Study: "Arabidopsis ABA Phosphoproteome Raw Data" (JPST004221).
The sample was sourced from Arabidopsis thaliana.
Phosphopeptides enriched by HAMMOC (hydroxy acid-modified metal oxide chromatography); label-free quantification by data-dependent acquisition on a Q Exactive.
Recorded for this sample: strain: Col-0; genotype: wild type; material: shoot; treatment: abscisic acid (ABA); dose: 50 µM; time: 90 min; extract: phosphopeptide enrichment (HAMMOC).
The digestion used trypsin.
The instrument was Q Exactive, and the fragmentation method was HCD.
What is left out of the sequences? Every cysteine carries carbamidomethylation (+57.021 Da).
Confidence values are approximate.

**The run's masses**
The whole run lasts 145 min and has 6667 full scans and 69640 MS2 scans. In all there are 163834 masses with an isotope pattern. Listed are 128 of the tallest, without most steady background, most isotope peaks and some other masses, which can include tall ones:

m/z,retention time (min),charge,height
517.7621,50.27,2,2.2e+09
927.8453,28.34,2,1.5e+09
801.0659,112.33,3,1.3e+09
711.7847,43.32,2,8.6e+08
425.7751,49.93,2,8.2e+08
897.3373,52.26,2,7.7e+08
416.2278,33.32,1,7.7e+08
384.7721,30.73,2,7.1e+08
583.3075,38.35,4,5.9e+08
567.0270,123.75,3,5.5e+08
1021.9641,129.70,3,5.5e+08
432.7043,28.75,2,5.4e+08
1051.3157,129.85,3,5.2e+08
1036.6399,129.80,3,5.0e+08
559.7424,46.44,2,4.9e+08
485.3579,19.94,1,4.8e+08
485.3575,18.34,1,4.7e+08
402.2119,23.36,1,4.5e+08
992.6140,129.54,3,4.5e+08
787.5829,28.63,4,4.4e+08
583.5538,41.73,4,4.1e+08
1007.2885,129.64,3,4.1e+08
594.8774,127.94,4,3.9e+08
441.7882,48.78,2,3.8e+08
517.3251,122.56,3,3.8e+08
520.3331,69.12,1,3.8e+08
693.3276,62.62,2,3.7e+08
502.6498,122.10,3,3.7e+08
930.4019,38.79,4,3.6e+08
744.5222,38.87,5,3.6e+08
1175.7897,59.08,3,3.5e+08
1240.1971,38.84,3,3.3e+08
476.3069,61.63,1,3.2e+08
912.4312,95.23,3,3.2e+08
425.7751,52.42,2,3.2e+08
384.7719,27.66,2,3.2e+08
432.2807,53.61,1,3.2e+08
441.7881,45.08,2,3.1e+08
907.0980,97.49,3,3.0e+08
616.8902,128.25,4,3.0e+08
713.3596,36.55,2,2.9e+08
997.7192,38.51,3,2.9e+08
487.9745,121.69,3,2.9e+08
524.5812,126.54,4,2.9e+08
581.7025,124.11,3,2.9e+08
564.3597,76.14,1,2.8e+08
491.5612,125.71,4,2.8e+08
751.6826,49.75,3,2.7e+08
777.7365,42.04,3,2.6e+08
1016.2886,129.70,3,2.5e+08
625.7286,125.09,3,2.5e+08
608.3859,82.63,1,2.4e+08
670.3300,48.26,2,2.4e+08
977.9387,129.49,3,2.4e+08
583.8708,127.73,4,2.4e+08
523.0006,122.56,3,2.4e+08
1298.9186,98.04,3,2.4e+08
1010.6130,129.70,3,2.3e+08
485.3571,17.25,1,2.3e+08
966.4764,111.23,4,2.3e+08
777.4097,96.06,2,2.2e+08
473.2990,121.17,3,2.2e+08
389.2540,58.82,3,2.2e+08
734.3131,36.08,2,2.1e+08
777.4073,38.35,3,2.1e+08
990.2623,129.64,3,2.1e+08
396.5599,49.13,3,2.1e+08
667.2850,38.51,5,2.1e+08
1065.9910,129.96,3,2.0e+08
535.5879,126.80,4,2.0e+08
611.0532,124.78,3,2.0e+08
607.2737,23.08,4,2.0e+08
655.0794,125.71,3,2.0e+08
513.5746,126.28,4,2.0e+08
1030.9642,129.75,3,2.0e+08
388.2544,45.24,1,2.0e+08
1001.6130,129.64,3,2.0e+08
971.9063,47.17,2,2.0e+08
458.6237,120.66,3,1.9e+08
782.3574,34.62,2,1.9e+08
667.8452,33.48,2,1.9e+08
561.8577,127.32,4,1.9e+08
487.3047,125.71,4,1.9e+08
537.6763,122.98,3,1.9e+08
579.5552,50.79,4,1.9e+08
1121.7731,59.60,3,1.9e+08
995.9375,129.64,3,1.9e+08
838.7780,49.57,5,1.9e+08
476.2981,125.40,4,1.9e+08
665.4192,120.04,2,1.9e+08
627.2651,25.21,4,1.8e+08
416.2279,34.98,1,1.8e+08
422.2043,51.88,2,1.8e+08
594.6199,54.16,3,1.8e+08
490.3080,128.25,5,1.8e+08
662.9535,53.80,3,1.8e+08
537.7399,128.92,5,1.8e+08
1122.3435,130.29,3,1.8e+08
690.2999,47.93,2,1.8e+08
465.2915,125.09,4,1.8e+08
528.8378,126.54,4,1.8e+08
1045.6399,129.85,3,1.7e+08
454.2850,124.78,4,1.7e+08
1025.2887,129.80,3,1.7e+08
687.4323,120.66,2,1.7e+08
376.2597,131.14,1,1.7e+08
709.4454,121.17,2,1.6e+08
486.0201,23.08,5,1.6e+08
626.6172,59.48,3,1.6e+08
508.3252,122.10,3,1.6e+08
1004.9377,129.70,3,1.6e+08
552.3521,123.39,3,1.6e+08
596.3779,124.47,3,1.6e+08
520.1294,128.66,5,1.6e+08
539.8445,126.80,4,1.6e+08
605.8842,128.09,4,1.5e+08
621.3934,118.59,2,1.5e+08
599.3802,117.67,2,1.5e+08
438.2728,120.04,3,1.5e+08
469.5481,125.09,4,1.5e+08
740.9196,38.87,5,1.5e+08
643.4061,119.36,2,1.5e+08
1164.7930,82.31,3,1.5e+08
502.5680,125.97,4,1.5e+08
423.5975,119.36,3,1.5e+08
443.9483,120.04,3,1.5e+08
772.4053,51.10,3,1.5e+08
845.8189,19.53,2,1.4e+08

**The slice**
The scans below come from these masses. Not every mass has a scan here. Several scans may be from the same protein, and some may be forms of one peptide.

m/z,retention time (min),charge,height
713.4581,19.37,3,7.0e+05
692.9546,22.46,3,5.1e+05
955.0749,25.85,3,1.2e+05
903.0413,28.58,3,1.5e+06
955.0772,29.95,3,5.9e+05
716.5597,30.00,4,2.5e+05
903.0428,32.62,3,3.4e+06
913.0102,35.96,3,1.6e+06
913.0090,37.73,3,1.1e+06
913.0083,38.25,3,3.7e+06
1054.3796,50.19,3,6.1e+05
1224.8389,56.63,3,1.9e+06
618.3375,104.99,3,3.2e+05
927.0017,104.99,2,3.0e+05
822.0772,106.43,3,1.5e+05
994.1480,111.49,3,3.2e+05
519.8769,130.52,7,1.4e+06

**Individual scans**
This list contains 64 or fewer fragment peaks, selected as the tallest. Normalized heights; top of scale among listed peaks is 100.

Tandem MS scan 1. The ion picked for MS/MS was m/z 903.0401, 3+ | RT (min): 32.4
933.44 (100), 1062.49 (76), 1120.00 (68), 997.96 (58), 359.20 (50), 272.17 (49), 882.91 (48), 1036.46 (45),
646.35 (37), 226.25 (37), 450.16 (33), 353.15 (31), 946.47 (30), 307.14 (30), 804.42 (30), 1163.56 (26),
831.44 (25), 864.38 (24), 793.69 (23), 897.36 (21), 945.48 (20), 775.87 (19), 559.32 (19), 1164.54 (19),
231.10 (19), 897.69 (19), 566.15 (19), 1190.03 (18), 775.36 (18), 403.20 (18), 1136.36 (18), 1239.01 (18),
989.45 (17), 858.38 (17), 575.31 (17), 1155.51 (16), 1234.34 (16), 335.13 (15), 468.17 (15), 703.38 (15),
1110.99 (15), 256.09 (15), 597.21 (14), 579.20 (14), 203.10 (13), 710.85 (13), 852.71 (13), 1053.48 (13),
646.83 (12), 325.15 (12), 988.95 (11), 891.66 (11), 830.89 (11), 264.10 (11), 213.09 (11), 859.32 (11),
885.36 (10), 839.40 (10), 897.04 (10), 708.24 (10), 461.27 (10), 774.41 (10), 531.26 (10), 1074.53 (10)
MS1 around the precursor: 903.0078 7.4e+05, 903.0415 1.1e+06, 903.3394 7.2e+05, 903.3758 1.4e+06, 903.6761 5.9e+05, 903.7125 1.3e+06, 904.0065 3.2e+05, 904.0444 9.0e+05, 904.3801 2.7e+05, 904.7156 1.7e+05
Annotated peaks: y4 (461.27), y5 +N (575.31), y6 +Q (703.38), y7 +T (804.42), y10 +TEE (1163.56), y12^2 +EK (710.85), y13^2 +E (775.36), y14^2 +Q (839.40), y15^2 +S (882.91), y17^2 +ET (997.96), y19^2 +DE (1120.00), y20^2 +A (1155.51), y21^2 +S(ph) (1239.01), b2 +ET (231.10), y14-NH3^2 (830.89), y17-H2O^2 (988.95), y17-NH3^2 (989.45), y18-H2O^2 (1053.48), y19-H2O^2 (1110.99), y21-H3PO4^2 (1190.03), b2-H2O (213.09), b5-H2O (566.15), a2 (203.10), prec-H2O^3 (897.04), prec-NH3^3 (897.36), y13^2 iso1 (775.87)
Peptide: ETS(ph)ADEETSQEEKTEETQNSNLK
Certainty: near certain
From: RRM domain-containing protein (AXX17_At2g31980, A0A178W0G5)

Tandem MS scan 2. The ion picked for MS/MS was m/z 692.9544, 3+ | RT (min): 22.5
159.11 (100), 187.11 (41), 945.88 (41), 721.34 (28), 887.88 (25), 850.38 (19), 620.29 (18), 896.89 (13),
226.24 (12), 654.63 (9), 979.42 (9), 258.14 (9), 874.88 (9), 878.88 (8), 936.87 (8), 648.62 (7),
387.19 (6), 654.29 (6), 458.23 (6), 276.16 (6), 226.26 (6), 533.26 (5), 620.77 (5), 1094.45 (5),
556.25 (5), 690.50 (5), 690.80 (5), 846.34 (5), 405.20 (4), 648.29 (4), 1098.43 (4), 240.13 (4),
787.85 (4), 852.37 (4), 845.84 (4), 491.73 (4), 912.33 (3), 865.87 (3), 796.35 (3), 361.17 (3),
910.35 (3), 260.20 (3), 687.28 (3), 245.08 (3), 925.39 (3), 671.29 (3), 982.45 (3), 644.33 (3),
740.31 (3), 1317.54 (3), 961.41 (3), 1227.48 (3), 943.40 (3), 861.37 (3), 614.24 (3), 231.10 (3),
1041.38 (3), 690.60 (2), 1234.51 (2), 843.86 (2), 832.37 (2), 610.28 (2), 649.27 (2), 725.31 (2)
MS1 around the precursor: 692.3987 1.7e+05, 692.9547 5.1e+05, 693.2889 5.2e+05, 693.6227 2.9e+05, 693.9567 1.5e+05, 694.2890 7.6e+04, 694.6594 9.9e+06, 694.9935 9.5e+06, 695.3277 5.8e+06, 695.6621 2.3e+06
Annotated peaks: y2 +EK (276.16), y3 +E (405.20), y4 +Q (533.26), y5 +S (620.29), y6 +T (721.34), y6^2 (361.17), y7 +E (850.38), y8 +E (979.42), y9 +D (1094.45), y14^2 (845.84), y15^2 +E (910.35), y16^2 +A (945.88), b2 +SV (187.11), b3 +A (258.14), b4 +E (387.19), b6 +KE (644.33), b10 (1098.43), b11 +E (1227.48), b11^2 (614.24), y7-H2O (832.37), y8-H2O (961.41), y11-H3PO4 (1234.51), y15-H3PO4^2 (861.37), y16-H3PO4^2 (896.89), y16-H2O^2 (936.87), b3-H2O (240.13), b15-H3PO4^2 (787.85), b16-H3PO4^2 (852.37), a2 (159.11), prec-NH3^3 (687.28), int(ET) (231.10), int(DE) (245.08), int(AEKE) (458.23), y14^2 iso1 (846.34)
Peptide: SVAEKETS(ph)ADEETSQEEK
Certainty: likely
Runners-up: SVAEKET(ph)SADEETSQEEK (long shot)
The site of the modification is ambiguous.
From: RRM domain-containing protein (AXX17_At2g31980, A0A178W0G5)

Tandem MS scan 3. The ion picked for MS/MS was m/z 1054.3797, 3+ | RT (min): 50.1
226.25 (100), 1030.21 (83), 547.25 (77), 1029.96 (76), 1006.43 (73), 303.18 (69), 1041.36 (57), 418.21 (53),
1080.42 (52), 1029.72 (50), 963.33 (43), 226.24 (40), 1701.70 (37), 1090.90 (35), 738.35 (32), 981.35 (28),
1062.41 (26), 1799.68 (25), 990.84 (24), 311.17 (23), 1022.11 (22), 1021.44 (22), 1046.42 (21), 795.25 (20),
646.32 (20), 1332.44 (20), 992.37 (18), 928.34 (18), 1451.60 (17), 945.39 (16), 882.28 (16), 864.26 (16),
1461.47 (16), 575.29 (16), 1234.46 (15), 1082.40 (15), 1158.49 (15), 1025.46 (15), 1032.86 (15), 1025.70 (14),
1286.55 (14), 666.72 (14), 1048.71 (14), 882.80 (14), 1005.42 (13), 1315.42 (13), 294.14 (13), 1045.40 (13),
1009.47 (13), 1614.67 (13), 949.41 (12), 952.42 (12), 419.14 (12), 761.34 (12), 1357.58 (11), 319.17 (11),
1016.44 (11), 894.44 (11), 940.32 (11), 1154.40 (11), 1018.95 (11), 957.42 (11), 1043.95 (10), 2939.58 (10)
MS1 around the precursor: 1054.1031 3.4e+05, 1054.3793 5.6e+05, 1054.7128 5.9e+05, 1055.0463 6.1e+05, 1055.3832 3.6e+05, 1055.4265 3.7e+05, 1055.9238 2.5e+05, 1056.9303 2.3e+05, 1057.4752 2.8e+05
Annotated peaks: y2 +QR (303.18), y3 +D (418.21), y4 +E (547.25), y5 +V (646.32), y6 +D (761.34), y7 +S(ph) (928.34), y10 +CED (1332.44), y10^2 (666.72), y11 +E (1461.47), y14^2 +SSE (882.80), y15^2 +D (940.32), y16^2 +T (990.84), y17^2 +T (1041.36), y18^2 +V (1090.90), b4 (419.14), b7 +SCE (795.25), b8 +S (882.28), b9 +V (981.35), b10 +V (1080.42), y8-H3PO4 (945.39), y9-H2O (1154.40), y10-H3PO4 (1234.46), y10-NH3 (1315.42), y17-H3PO4^2 (992.37), b8-H2O (864.26), b9-H2O (963.33), b10-H2O (1062.41)
Peptide: SSDESCESVVTTDSSEECEDS(ph)DVEDQR
Certainty: near certain
From: DNA-directed RNA polymerase I subunit 1 (NRPA1, Q9SVY0)

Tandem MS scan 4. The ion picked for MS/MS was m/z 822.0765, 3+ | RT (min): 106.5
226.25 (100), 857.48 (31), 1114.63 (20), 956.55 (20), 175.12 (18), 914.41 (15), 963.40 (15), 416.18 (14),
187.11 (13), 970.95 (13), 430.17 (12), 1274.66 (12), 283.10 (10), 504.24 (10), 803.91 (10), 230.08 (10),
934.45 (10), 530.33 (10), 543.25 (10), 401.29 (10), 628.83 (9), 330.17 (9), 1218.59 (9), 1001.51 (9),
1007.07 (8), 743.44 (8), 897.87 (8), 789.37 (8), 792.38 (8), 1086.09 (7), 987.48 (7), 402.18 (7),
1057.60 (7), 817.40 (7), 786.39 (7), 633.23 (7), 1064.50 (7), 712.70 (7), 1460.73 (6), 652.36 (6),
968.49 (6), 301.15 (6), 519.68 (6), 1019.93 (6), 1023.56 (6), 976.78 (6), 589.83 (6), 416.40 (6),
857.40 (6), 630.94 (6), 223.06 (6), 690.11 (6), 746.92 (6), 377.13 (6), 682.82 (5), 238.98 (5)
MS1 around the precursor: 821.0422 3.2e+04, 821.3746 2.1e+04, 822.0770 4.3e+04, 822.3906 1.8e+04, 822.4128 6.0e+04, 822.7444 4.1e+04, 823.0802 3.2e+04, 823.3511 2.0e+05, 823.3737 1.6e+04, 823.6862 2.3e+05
Annotated peaks: y1 +R (175.12), y3 +II (401.29), y4 +E (530.33), y6 +NV (743.44), y7 +N (857.48), y8 +V (956.55), y9 +T (1057.60), y10 +G (1114.63), y11 +C (1274.66), y14^2 +FGQ (803.91), y17^2 +SEL (968.49), b2 +SV (187.11), b3 +N (301.15), b4 +D (416.18), y11-H2O^2 (628.83), b9-H2O (987.48), int(ISE) (330.17)
Peptide: SVNDISELFGQCGTVNNVEIIR
Certainty: near certain
From: RRM domain-containing protein (AXX17_At2g31980, A0A178W0G5)

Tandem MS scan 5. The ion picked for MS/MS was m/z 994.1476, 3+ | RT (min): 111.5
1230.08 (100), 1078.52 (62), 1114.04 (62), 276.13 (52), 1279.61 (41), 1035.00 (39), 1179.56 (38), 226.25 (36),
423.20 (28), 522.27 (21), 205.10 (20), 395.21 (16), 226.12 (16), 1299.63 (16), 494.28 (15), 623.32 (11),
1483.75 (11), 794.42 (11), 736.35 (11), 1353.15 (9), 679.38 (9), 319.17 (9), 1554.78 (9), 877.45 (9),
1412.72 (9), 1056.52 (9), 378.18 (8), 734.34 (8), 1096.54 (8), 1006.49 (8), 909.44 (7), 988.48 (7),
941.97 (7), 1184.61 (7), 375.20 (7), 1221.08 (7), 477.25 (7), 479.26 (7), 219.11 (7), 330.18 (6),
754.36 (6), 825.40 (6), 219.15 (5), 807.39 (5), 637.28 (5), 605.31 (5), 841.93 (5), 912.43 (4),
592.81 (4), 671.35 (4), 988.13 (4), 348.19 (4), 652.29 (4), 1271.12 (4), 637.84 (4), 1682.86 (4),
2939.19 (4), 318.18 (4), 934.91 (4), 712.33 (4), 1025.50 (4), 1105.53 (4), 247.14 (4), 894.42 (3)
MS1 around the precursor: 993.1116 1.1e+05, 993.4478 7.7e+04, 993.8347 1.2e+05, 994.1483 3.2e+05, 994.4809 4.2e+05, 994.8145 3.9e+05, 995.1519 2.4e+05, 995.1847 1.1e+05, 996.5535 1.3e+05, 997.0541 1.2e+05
Annotated peaks: y3 +SGR (319.17), y7 (794.42), y8 +D (909.44), y9 +F (1056.52), y10 +K (1184.61), y10^2 (592.81), y11 +D (1299.63), y12 +I (1412.72), y13 +A (1483.75), y14 +A (1554.78), y15 +Q (1682.86), y15^2 (841.93), y16^2 +A (877.45), y17^2 +E (941.97), y18^2 +E (1006.49), y19^2 +G (1035.00), y20^2 +S (1078.52), y21^2 +A (1114.04), y22^2 +M (1179.56), y23^2 +T (1230.08), y24^2 +V (1279.61), y25^2 +F (1353.15), b2 +GF (205.10), b3 +A (276.13), b4 +F (423.20), b5 +V (522.27), b6 +T (623.32), b7 +M (754.36), b8 +A (825.40), b9 +S (912.43), y21-NH3^2 (1105.53), y23-H2O^2 (1221.08), b6-H2O (605.31), b7-H2O (736.35), b8-H2O (807.39), b9-H2O (894.42), a4 (395.21), a5 (494.28), prec-H2O^3 (988.13), int(FA) (219.11), int(FV-CO) (219.15), int(FV) (247.14), int(AFV) (318.18), int(FVT-H2O) (330.18), int(FVT) (348.19), int(FQV) (375.20)
Peptide: GFAFVTMASGEEAQAAIDKFDTFQVSGR
Certainty: near certain
From: RRM domain-containing protein (AXX17_At2g31980, A0A178W0G5)

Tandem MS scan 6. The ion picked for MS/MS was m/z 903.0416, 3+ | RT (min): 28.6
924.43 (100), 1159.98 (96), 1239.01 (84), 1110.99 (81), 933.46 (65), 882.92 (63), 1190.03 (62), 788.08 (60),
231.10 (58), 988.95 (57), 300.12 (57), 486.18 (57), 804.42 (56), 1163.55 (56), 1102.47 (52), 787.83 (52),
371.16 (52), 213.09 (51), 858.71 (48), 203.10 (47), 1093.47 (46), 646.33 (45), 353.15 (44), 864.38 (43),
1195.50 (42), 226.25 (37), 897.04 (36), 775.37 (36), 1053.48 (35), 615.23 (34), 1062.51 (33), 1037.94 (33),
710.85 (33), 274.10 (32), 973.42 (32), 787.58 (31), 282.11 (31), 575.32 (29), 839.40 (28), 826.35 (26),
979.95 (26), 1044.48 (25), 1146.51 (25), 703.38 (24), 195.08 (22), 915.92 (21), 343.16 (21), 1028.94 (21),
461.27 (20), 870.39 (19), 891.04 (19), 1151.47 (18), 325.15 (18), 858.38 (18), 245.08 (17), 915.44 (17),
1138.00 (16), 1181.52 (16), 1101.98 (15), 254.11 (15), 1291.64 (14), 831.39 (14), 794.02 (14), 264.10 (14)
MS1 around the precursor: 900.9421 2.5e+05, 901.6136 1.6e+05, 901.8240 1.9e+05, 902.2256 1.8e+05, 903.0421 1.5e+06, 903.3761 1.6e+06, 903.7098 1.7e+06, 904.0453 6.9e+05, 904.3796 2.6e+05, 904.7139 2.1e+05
The same precursor as scan 1, but 4 min earlier. A modification may sit on another residue here, which would move the fragments between the two sites. Shared peaks include that scan's y6, y7, y10, y12^2, y13^2, y14^2, y15^2 and y21^2.
Annotated peaks: y4 (461.27), y5 +N (575.32), y6 +Q (703.38), y7 +T (804.42), y8 +E (933.46), y9 +E (1062.51), y10 +T (1163.55), y11 +K (1291.64), y11^2 (646.33), y12^2 +E (710.85), y13^2 +E (775.37), y14^2 +Q (839.40), y15^2 +S (882.92), y16^2 +T(ph) (973.42), y17^2 +E (1037.94), y18^2 +E (1102.47), y19^2 +D (1159.98), y20^2 +A (1195.50), y21^2 +S (1239.01), y21^3 (826.35), b2 +ET (231.10), y16-H3PO4^2 (924.43), y17-H3PO4^2 (988.95), y17-H2O^2 (1028.94), y18-H3PO4^2 (1053.48), y18-H2O^2 (1093.47), y19-H3PO4^2 (1110.99), y19-NH3^2 (1151.47), y21-H3PO4^2 (1190.03), b2-H2O (213.09), b3-H2O (300.12), b4-H2O (371.16), b5-H2O (486.18), b6-H2O (615.23), a2 (203.10), prec-H2O^3 (897.04), int(DE) (245.08), int(SAD) (274.10)
Peptide: ETSADEET(ph)SQEEKTEETQNSNLK
Certainty: very likely
Runners-up: ETSADEETS(ph)QEEKTEETQNSNLK (long shot)
The site of the modification is ambiguous.
From: RRM domain-containing protein (AXX17_At2g31980, A0A178W0G5)

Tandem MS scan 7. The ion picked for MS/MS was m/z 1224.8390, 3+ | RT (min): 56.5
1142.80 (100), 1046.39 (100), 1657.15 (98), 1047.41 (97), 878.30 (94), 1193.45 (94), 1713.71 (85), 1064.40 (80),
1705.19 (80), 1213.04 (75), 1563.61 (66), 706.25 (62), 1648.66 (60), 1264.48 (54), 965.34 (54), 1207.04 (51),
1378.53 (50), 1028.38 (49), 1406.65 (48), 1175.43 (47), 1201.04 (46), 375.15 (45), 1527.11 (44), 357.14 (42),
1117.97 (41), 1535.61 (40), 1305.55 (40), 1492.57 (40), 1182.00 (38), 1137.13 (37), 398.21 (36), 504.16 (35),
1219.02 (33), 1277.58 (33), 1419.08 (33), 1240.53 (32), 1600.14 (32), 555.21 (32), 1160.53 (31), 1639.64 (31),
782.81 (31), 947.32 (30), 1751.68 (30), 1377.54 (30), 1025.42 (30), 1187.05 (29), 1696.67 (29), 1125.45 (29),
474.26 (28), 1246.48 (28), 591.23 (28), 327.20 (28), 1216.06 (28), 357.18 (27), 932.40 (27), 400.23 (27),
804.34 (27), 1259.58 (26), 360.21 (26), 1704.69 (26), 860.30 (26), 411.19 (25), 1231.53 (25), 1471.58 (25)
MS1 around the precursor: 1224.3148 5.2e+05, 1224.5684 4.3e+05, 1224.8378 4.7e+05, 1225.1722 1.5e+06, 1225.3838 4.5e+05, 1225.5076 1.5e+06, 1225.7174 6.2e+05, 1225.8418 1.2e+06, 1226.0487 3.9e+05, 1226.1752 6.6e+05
Annotated peaks: y3 +IVE (360.21), y4 +N (474.26), y11 (1277.58), y12 +E (1406.65), y23^2 (1240.53), b4 (375.15), b6 +SE (591.23), b7 +D (706.25), b9 +GD (878.30), b10 +S (965.34), b11 +V (1064.40), b12 +E (1193.45), b13 +A (1264.48), b14 +N (1378.53), b15 +N (1492.57), b16 +A (1563.61), b30^2 (1535.61), b31^2 +E (1600.14), b32^2 +N (1657.15), b33^2 +I (1713.71), y11-H2O (1259.58), y23-H2O^2 (1231.53), b4-H2O (357.14), b9-H2O (860.30), b10-H2O (947.32), b11-H2O (1046.39), b12-H2O (1175.43), b13-H2O (1246.48), b30-NH3^2 (1527.11), b32-NH3^2 (1648.66), b33-H2O^2 (1704.69), b33-NH3^2 (1705.19), int(NIV) (327.20), int(ENI) (357.18)
Peptide: SASESEDGDSVEANNASEDGDTVEDKNTSEENIVE
Certainty: near certain
From: RRM domain-containing protein (AXX17_At2g31980, A0A178W0G5)

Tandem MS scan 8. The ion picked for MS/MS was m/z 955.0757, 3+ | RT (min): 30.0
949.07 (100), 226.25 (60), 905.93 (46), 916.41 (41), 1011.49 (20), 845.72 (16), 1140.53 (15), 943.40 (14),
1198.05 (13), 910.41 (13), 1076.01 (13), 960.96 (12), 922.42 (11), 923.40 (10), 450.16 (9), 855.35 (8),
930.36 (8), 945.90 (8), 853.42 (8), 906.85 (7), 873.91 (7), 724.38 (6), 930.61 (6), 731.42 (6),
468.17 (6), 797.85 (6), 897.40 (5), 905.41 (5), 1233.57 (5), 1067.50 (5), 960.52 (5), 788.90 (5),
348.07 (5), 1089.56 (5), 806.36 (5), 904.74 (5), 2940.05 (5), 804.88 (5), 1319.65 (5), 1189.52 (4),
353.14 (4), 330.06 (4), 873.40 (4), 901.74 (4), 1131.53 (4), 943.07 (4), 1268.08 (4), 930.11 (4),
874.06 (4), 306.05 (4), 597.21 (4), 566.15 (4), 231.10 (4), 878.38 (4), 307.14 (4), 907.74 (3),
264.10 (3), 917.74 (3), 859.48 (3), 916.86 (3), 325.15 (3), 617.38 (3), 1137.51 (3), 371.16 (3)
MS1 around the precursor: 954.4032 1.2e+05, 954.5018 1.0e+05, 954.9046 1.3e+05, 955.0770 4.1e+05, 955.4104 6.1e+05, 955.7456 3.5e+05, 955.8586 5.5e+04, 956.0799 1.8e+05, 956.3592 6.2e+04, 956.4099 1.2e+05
Against scan 6, the neutral mass is about 156.10 Da heavier. Shared peaks include that scan's b2. Shifted by that mass: scan 6's y4 to 617.38 (y5 here), y5 to 731.42 (y6 here), y6 to 859.48 (y7 here), y7 to 960.52 (y8 here), y8 to 1089.56 (y9 here).
Annotated peaks: y5 (617.38), y6 +N (731.42), y7 +Q (859.48), y8 +T (960.52), y9 +E (1089.56), y11 +TE (1319.65), y12^2 +K (724.38), y13^2 +E (788.90), y14^2 +E (853.42), y16^2 +SQ (960.96), y17^2 +T (1011.49), y18^2 +E (1076.01), y19^2 +E (1140.53), y20^2 +D (1198.05), y21^2 +A (1233.57), y22^3 +S(ph) (878.38), b2 +ET (231.10), y18-NH3^2 (1067.50), y19-H2O^2 (1131.53), y20-NH3^2 (1189.52), y22-H3PO4^2 (1268.08), b4-H3PO4 (371.16), b5-H2O (566.15), prec-H3PO4^3 (922.42), prec-H2O^3 (949.07)
Peptide: ETS(ph)ADEETSQEEKTEETQNSNLKR
Certainty: near certain
From: RRM domain-containing protein (AXX17_At2g31980, A0A178W0G5)

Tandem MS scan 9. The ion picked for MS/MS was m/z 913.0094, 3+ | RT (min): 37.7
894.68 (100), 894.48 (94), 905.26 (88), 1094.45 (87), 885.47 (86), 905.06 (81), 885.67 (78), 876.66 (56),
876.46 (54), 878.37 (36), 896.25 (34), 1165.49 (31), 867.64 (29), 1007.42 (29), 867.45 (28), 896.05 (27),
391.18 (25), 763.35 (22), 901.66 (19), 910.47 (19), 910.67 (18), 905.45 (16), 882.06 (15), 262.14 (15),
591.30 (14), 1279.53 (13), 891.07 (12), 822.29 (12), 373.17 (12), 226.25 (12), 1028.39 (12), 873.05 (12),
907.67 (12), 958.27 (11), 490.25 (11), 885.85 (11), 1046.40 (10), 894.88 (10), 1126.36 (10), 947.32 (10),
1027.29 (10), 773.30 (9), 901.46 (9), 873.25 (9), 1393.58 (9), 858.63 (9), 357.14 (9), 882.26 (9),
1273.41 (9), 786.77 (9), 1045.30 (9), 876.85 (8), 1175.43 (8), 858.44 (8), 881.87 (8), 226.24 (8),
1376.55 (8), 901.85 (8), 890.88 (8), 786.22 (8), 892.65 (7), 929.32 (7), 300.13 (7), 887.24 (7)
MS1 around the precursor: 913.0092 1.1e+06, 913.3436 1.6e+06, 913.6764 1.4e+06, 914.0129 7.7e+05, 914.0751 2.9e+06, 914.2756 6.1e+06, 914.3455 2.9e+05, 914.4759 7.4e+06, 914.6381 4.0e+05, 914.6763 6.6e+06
Annotated peaks: y2 +DK (262.14), y3 +E (391.18), y4 +V (490.25), y5 +T (591.30), y7 +GD (763.35), y8 +D (878.37), y9 +E (1007.42), y10 +S (1094.45), y11 +A (1165.49), y12 +N (1279.53), y13 +N (1393.58), b7 (786.22), b9 +GD (958.27), b10 +S (1045.30), b12 +VE (1273.41), y3-H2O (373.17), y13-NH3 (1376.55), y17-NH3^2 (881.87), b4-H3PO4 (357.14), b10-H3PO4 (947.32), b10-H2O (1027.29), b11-H2O (1126.36), b12-H3PO4 (1175.43), int(ANN) (300.13)
Peptide: S(ph)ASESEDGDSVEANNASEDGDTVEDK
Certainty: toss-up
Runners-up: SASES(ph)EDGDSVEANNASEDGDTVEDK (long shot); SAS(ph)ESEDGDSVEANNASEDGDTVEDK (long shot)
The site of the modification is ambiguous.
From: RRM domain-containing protein (AXX17_At2g31980, A0A178W0G5)

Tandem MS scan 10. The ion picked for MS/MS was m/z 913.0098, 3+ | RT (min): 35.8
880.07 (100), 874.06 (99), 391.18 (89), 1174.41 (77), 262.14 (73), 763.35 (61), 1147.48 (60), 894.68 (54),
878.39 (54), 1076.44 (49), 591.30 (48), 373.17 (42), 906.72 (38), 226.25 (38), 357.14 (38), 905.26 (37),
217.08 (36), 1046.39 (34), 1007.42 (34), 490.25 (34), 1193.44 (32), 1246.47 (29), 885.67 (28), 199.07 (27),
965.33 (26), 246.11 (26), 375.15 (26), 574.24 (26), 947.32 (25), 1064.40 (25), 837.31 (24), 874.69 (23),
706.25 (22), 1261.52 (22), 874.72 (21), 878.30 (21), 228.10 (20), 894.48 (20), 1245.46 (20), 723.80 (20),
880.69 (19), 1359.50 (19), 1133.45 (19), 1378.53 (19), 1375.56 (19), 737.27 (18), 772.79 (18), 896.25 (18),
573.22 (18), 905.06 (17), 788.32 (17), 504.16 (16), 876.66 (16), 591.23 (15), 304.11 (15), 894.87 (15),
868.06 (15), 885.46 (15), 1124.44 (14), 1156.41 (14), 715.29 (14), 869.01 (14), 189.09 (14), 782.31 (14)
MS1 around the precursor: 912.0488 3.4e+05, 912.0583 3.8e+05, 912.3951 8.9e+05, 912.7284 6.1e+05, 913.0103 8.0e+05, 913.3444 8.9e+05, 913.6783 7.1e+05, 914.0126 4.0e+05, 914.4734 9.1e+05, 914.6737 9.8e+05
Relative to scan 7, the neutral mass is about 935.49 Da lighter. Recurring here: scan 7's b4, b6, b7, b9, b10, b11, b12 and b14. Moved by the same mass, divided by the ion's charge: scan 7's y23^2 to 772.79 (y14^2 here).
Annotated peaks: y2 +DK (262.14), y3 +E (391.18), y4 +V (490.25), y5 +T (591.30), y7 +GD (763.35), y9 +ED (1007.42), y10 +S(ph) (1174.41), y11 +A (1245.46), y12 +N (1359.50), y13^2 +N (737.27), y14^2 +A (772.79), y15^2 +E (837.31), y23^2 (1246.47), b3 +SAS (246.11), b4 +E (375.15), b6 +SE (591.23), b7 +D (706.25), b9 +GD (878.30), b10 +S (965.33), b11 +V (1064.40), b12 +E (1193.44), b14 +AN (1378.53), y3-H2O (373.17), y10-H3PO4 (1076.44), y10-H2O (1156.41), y11-H3PO4 (1147.48), y11-H3PO4^2 (574.24), y12-H3PO4 (1261.52), y13-H3PO4 (1375.56), y14-H3PO4^2 (723.80), y15-H3PO4^2 (788.32), b3-H2O (228.10), b4-H2O (357.14), b6-H2O (573.22), b10-H2O (947.32), b11-H2O (1046.39), int(SE-CO) (189.09), int(SE-H2O) (199.07), int(SE) (217.08), int(SES) (304.11)
Peptide: SASESEDGDSVEANNAS(ph)EDGDTVEDK
Certainty: near certain
From: RRM domain-containing protein (AXX17_At2g31980, A0A178W0G5)

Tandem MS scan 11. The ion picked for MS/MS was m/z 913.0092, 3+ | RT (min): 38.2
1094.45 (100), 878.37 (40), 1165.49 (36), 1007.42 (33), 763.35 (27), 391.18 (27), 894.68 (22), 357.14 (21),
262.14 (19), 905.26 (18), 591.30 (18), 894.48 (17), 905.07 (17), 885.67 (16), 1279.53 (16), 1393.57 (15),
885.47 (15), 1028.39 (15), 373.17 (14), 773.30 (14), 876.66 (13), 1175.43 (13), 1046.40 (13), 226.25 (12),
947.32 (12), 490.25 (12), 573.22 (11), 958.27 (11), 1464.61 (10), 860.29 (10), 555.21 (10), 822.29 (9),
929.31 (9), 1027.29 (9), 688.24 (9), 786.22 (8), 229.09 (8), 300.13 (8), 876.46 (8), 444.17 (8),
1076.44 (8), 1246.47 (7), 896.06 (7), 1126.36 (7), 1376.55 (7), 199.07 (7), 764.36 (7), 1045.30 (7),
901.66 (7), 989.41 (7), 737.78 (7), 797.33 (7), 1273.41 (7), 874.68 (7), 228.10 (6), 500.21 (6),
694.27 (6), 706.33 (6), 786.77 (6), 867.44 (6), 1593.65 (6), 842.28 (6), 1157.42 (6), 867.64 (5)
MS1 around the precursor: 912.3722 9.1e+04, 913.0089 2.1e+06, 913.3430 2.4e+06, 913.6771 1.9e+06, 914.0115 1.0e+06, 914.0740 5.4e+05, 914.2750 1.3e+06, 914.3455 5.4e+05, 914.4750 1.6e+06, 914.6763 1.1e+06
The same precursor as scan 10, but 2 min later. A modification may sit on another residue here, which would move the fragments between the two sites. Shared peaks include scan 10's y2, y3, y4, y5, y7 and y9.
Annotated peaks: y2 +DK (262.14), y3 +E (391.18), y4 +V (490.25), y5 +T (591.30), y6 +D (706.33), y7 +G (763.35), y8 +D (878.37), y9 +E (1007.42), y10 +S (1094.45), y11 +A (1165.49), y12 +N (1279.53), y13 +N (1393.57), y14 +A (1464.61), y15 +E (1593.65), y15^2 (797.33), b7 (786.22), b9 +GD (958.27), b10 +S (1045.30), b12 +VE (1273.41), y3-H2O (373.17), y9-H2O (989.41), y10-H2O (1076.44), y13-NH3 (1376.55), b3-H3PO4 (228.10), b4-H3PO4 (357.14), b5-H3PO4 (444.17), b6-H3PO4 (573.22), b7-H3PO4 (688.24), b9-H3PO4 (860.29), b10-H3PO4 (947.32), b10-H2O (1027.29), b11-H3PO4 (1046.40), b11-H2O (1126.36), b12-H3PO4 (1175.43), b13-H3PO4 (1246.47), int(NN) (229.09), int(ANN) (300.13)
Peptide: SAS(ph)ESEDGDSVEANNASEDGDTVEDK
Certainty: likely
Runners-up: S(ph)ASESEDGDSVEANNASEDGDTVEDK (long shot); SASES(ph)EDGDSVEANNASEDGDTVEDK (long shot)
The site of the modification is ambiguous.
From: RRM domain-containing protein (AXX17_At2g31980, A0A178W0G5)

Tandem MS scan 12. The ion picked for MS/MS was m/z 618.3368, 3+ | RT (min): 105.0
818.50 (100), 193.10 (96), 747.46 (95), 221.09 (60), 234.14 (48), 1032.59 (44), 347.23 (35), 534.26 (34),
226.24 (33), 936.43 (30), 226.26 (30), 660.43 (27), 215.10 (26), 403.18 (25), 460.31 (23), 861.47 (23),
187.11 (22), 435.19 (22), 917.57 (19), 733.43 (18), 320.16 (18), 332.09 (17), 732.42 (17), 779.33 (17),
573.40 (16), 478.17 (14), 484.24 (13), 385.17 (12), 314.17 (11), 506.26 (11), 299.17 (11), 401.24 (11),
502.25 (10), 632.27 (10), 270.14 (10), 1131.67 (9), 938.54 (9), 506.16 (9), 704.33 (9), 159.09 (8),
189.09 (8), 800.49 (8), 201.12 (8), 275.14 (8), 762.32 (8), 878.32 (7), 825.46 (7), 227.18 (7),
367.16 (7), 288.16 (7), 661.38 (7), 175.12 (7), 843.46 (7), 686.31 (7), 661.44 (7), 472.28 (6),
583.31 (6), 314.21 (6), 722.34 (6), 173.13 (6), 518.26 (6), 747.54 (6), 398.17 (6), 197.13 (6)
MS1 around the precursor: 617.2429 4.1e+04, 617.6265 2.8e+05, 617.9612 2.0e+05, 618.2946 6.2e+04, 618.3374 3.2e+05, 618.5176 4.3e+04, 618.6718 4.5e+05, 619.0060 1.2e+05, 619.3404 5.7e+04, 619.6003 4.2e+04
Annotated peaks: y2 +SK (234.14), y3 +I (347.23), y4 +L (460.31), y5 +I (573.40), y6 +S (660.43), y7 +S (747.46), y8 +A (818.50), y9 +V (917.57), y10 +D (1032.59), y11 +V (1131.67), b2 +GY (221.09), b3 +V (320.16), b4 +D (435.19), b5 +V (534.26), b7 +ST (722.34), b9 +VD (936.43), y8-H2O (800.49), y8-NH3^2 (401.24), b7-H2O (704.33), a2 (193.10), a5 (506.26), int(TV-CO) (173.13), int(VS) (187.11), int(ST) (189.09), int(TV) (201.12), int(VD) (215.10), int(IL) (227.18), int(VST-H2O) (270.14), int(VST) (288.16), int(VDV) (314.17), int(SIL) (314.21), int(DVST) (403.18)
Peptide: GYVDVSTVDVASSILISK
Certainty: near certain
From: Glyoxylate/succinic semialdehyde reductase 2, chloroplastic (GLYR2, F4I907)

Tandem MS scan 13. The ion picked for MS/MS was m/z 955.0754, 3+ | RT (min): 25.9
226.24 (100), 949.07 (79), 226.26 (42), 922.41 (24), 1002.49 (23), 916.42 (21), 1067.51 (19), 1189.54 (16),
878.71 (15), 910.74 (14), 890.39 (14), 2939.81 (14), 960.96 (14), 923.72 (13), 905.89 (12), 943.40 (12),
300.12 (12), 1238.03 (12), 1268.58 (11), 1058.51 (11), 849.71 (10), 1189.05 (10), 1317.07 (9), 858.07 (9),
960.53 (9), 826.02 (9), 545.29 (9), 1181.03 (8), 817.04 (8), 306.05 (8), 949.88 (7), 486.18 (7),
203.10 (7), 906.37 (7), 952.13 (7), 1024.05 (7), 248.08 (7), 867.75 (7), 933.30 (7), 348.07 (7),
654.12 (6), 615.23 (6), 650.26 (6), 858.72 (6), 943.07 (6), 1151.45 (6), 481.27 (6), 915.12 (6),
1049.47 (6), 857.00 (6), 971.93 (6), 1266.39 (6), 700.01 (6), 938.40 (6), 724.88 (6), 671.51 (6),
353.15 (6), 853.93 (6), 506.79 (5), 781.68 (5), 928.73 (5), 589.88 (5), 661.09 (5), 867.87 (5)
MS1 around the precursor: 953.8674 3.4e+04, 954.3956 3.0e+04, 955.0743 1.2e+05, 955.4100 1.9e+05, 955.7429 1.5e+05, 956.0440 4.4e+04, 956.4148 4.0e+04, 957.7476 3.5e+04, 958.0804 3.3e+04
Compared with scan 6, this peptide measures about 156.10 Da heavier. Shifted by that mass, divided by the ion's charge: that scan's y7 to 960.53 (y8 here), y15^2 to 960.96 (y16^2 here), y19^2 to 1238.03 (y20^2 here), y21^2 to 1317.07 (y22^2 here).
Annotated peaks: y8 (960.53), y9^2 +E (545.29), y16^2 (960.96), y20^2 (1238.03), y22^2 +SA (1317.07), y17-H3PO4^2 (1002.49), y20-H3PO4^2 (1189.05), b3-H2O (300.12), b5-H2O (486.18), b6-H2O (615.23), a2 (203.10), prec-H3PO4^3 (922.41), prec-H2O^3 (949.07), y20-H3PO4^2 iso1 (1189.54)
Peptide: ETSADEET(ph)SQEEKTEETQNSNLKR
Certainty: likely
Runners-up: ETSADEETSQEEKT(ph)EETQNSNLKR (long shot); ETSADEETS(ph)QEEKTEETQNSNLKR (long shot)
The site of the modification is ambiguous.
From: RRM domain-containing protein (AXX17_At2g31980, A0A178W0G5)

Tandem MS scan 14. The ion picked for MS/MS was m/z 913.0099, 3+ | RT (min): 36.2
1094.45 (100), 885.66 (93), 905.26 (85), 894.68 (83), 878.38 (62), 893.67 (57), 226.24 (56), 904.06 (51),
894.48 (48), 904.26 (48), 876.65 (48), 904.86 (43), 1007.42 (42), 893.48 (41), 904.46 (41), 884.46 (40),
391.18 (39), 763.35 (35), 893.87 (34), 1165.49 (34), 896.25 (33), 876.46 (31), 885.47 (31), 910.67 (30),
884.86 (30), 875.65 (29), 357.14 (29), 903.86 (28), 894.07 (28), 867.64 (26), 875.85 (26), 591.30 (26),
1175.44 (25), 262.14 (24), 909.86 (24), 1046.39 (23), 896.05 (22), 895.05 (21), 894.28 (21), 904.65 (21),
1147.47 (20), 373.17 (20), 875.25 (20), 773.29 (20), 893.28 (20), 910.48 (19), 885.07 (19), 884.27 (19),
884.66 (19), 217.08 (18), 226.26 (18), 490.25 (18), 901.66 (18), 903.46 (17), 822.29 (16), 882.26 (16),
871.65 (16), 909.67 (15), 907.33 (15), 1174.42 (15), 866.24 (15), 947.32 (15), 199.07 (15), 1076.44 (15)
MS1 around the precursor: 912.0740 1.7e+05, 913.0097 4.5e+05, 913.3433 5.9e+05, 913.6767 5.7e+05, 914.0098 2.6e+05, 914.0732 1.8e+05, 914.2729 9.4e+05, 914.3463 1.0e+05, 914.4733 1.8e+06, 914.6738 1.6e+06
Annotated peaks: y2 +DK (262.14), y3 +E (391.18), y4 +V (490.25), y5 +T (591.30), y7 +GD (763.35), y8 +D (878.38), y9 +E (1007.42), y10 +S (1094.45), y11 +A (1165.49), y3-H2O (373.17), y10-H2O (1076.44), y11-H2O (1147.47), b4-H3PO4 (357.14), b10-H3PO4 (947.32), b11-H3PO4 (1046.39), b12-H3PO4 (1175.44), prec-NH3^3 (907.33)
Peptide: S(ph)ASESEDGDSVEANNASEDGDTVEDK
Certainty: long shot
Runners-up: SASESEDGDS(ph)VEANNASEDGDTVEDK (long shot); SAS(ph)ESEDGDSVEANNASEDGDTVEDK (long shot); SASES(ph)EDGDSVEANNASEDGDTVEDK (long shot)
The site of the modification is ambiguous.
From: RRM domain-containing protein (AXX17_At2g31980, A0A178W0G5)

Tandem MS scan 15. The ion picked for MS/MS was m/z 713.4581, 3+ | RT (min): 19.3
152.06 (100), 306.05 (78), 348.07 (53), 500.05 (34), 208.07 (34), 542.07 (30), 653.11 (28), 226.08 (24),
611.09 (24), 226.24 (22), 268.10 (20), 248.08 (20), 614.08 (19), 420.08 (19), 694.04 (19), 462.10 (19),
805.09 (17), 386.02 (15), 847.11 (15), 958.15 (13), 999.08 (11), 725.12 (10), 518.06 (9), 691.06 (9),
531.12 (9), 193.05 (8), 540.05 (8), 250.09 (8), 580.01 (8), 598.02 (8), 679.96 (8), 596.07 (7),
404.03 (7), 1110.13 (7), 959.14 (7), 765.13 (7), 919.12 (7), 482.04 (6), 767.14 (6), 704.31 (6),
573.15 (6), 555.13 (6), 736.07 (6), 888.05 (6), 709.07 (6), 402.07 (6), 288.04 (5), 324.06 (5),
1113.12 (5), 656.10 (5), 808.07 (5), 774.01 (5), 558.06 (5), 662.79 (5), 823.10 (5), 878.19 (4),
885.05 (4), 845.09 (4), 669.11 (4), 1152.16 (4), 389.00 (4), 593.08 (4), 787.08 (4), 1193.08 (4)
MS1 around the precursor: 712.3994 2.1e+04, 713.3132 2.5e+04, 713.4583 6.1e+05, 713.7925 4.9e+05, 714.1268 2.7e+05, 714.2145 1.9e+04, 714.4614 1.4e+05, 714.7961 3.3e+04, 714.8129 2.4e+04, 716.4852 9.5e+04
Annotated peaks: no ion series assigned
Peptide: unassigned

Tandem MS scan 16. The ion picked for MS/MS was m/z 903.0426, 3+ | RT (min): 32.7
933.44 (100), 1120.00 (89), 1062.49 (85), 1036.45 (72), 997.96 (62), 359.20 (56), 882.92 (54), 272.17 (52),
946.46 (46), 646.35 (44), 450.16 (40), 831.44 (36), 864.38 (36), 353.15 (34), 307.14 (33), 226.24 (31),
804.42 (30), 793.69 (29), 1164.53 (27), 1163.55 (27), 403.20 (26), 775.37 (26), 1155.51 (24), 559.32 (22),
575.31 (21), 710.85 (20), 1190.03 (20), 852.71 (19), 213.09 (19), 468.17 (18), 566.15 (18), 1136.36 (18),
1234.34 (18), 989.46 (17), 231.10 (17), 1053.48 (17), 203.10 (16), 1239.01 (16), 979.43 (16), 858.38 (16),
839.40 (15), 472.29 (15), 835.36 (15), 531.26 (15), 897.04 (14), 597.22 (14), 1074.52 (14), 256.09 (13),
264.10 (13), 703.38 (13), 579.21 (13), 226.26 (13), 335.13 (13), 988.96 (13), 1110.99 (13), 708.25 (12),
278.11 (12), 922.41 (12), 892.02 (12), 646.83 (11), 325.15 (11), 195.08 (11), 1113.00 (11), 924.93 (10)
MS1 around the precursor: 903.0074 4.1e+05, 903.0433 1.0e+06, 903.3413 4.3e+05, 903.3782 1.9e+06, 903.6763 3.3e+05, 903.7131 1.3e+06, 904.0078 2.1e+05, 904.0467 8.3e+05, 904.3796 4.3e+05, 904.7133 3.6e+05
Same precursor as scan 6, but 4 min later. A modification may sit on another residue here, which would move the fragments between the two sites. Shared peaks include that scan's y6, y7, y10, y12^2, y13^2, y14^2, y15^2 and y21^2.
Annotated peaks: y5 (575.31), y6 +Q (703.38), y7 +T (804.42), y10 +TEE (1163.55), y12^2 +EK (710.85), y13^2 +E (775.37), y14^2 +Q (839.40), y15^2 +S (882.92), y17^2 +ET (997.96), y19^2 +DE (1120.00), y20^2 +A (1155.51), y21^2 +S(ph) (1239.01), b2 +ET (231.10), y16-NH3^2 (924.93), y17-H2O^2 (988.96), y18-H2O^2 (1053.48), y19-H2O^2 (1110.99), y21-H3PO4^2 (1190.03), b2-H2O (213.09), b5-H2O (566.15), a2 (203.10), prec-H2O^3 (897.04), y17-H2O^2 iso1 (989.46)
Peptide: ETS(ph)ADEETSQEEKTEETQNSNLK
Certainty: very likely
From: RRM domain-containing protein (AXX17_At2g31980, A0A178W0G5)

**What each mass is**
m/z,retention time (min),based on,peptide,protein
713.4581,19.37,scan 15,unknown,-
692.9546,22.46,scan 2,SVAEKETS(ph)ADEETSQEEK (site uncertain),RRM domain-containing protein (A0A178W0G5)
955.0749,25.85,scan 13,ETSADEET(ph)SQEEKTEETQNSNLKR (site uncertain),RRM domain-containing protein (A0A178W0G5)
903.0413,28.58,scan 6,ETSADEET(ph)SQEEKTEETQNSNLK (site uncertain),RRM domain-containing protein (A0A178W0G5)
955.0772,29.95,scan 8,ETS(ph)ADEETSQEEKTEETQNSNLKR,RRM domain-containing protein (A0A178W0G5)
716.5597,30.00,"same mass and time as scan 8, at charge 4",ETS(ph)ADEETSQEEKTEETQNSNLKR,RRM domain-containing protein (A0A178W0G5)
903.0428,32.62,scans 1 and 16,ETS(ph)ADEETSQEEKTEETQNSNLK,RRM domain-containing protein (A0A178W0G5)
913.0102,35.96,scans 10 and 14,SASESEDGDSVEANNAS(ph)EDGDTVEDK,RRM domain-containing protein (A0A178W0G5)
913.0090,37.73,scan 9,S(ph)ASESEDGDSVEANNASEDGDTVEDK (site uncertain),RRM domain-containing protein (A0A178W0G5)
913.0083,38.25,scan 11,SAS(ph)ESEDGDSVEANNASEDGDTVEDK (site uncertain),RRM domain-containing protein (A0A178W0G5)
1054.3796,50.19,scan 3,SSDESCESVVTTDSSEECEDS(ph)DVEDQR,NRPA1
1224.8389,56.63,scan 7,SASESEDGDSVEANNASEDGDTVEDKNTSEENIVE,RRM domain-containing protein (A0A178W0G5)
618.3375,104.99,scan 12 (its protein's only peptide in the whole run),GYVDVSTVDVASSILISK,GLYR2 (rests on one peptide)
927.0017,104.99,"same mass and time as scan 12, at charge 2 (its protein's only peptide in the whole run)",GYVDVSTVDVASSILISK,GLYR2 (rests on one peptide)
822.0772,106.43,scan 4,SVNDISELFGQCGTVNNVEIIR,RRM domain-containing protein (A0A178W0G5)
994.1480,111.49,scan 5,GFAFVTMASGEEAQAAIDKFDTFQVSGR,RRM domain-containing protein (A0A178W0G5)
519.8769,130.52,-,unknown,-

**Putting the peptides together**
- Scans 1, 2, 4, 5, 6, 7, 8, 9, 10, 11, 13, 14 and 16: 7 peptides of RRM domain-containing protein (AXX17_At2g31980, A0A178W0G5). These scans cover residues 67-95, 107-128, 136-163 and 274-308 of its 308 residues.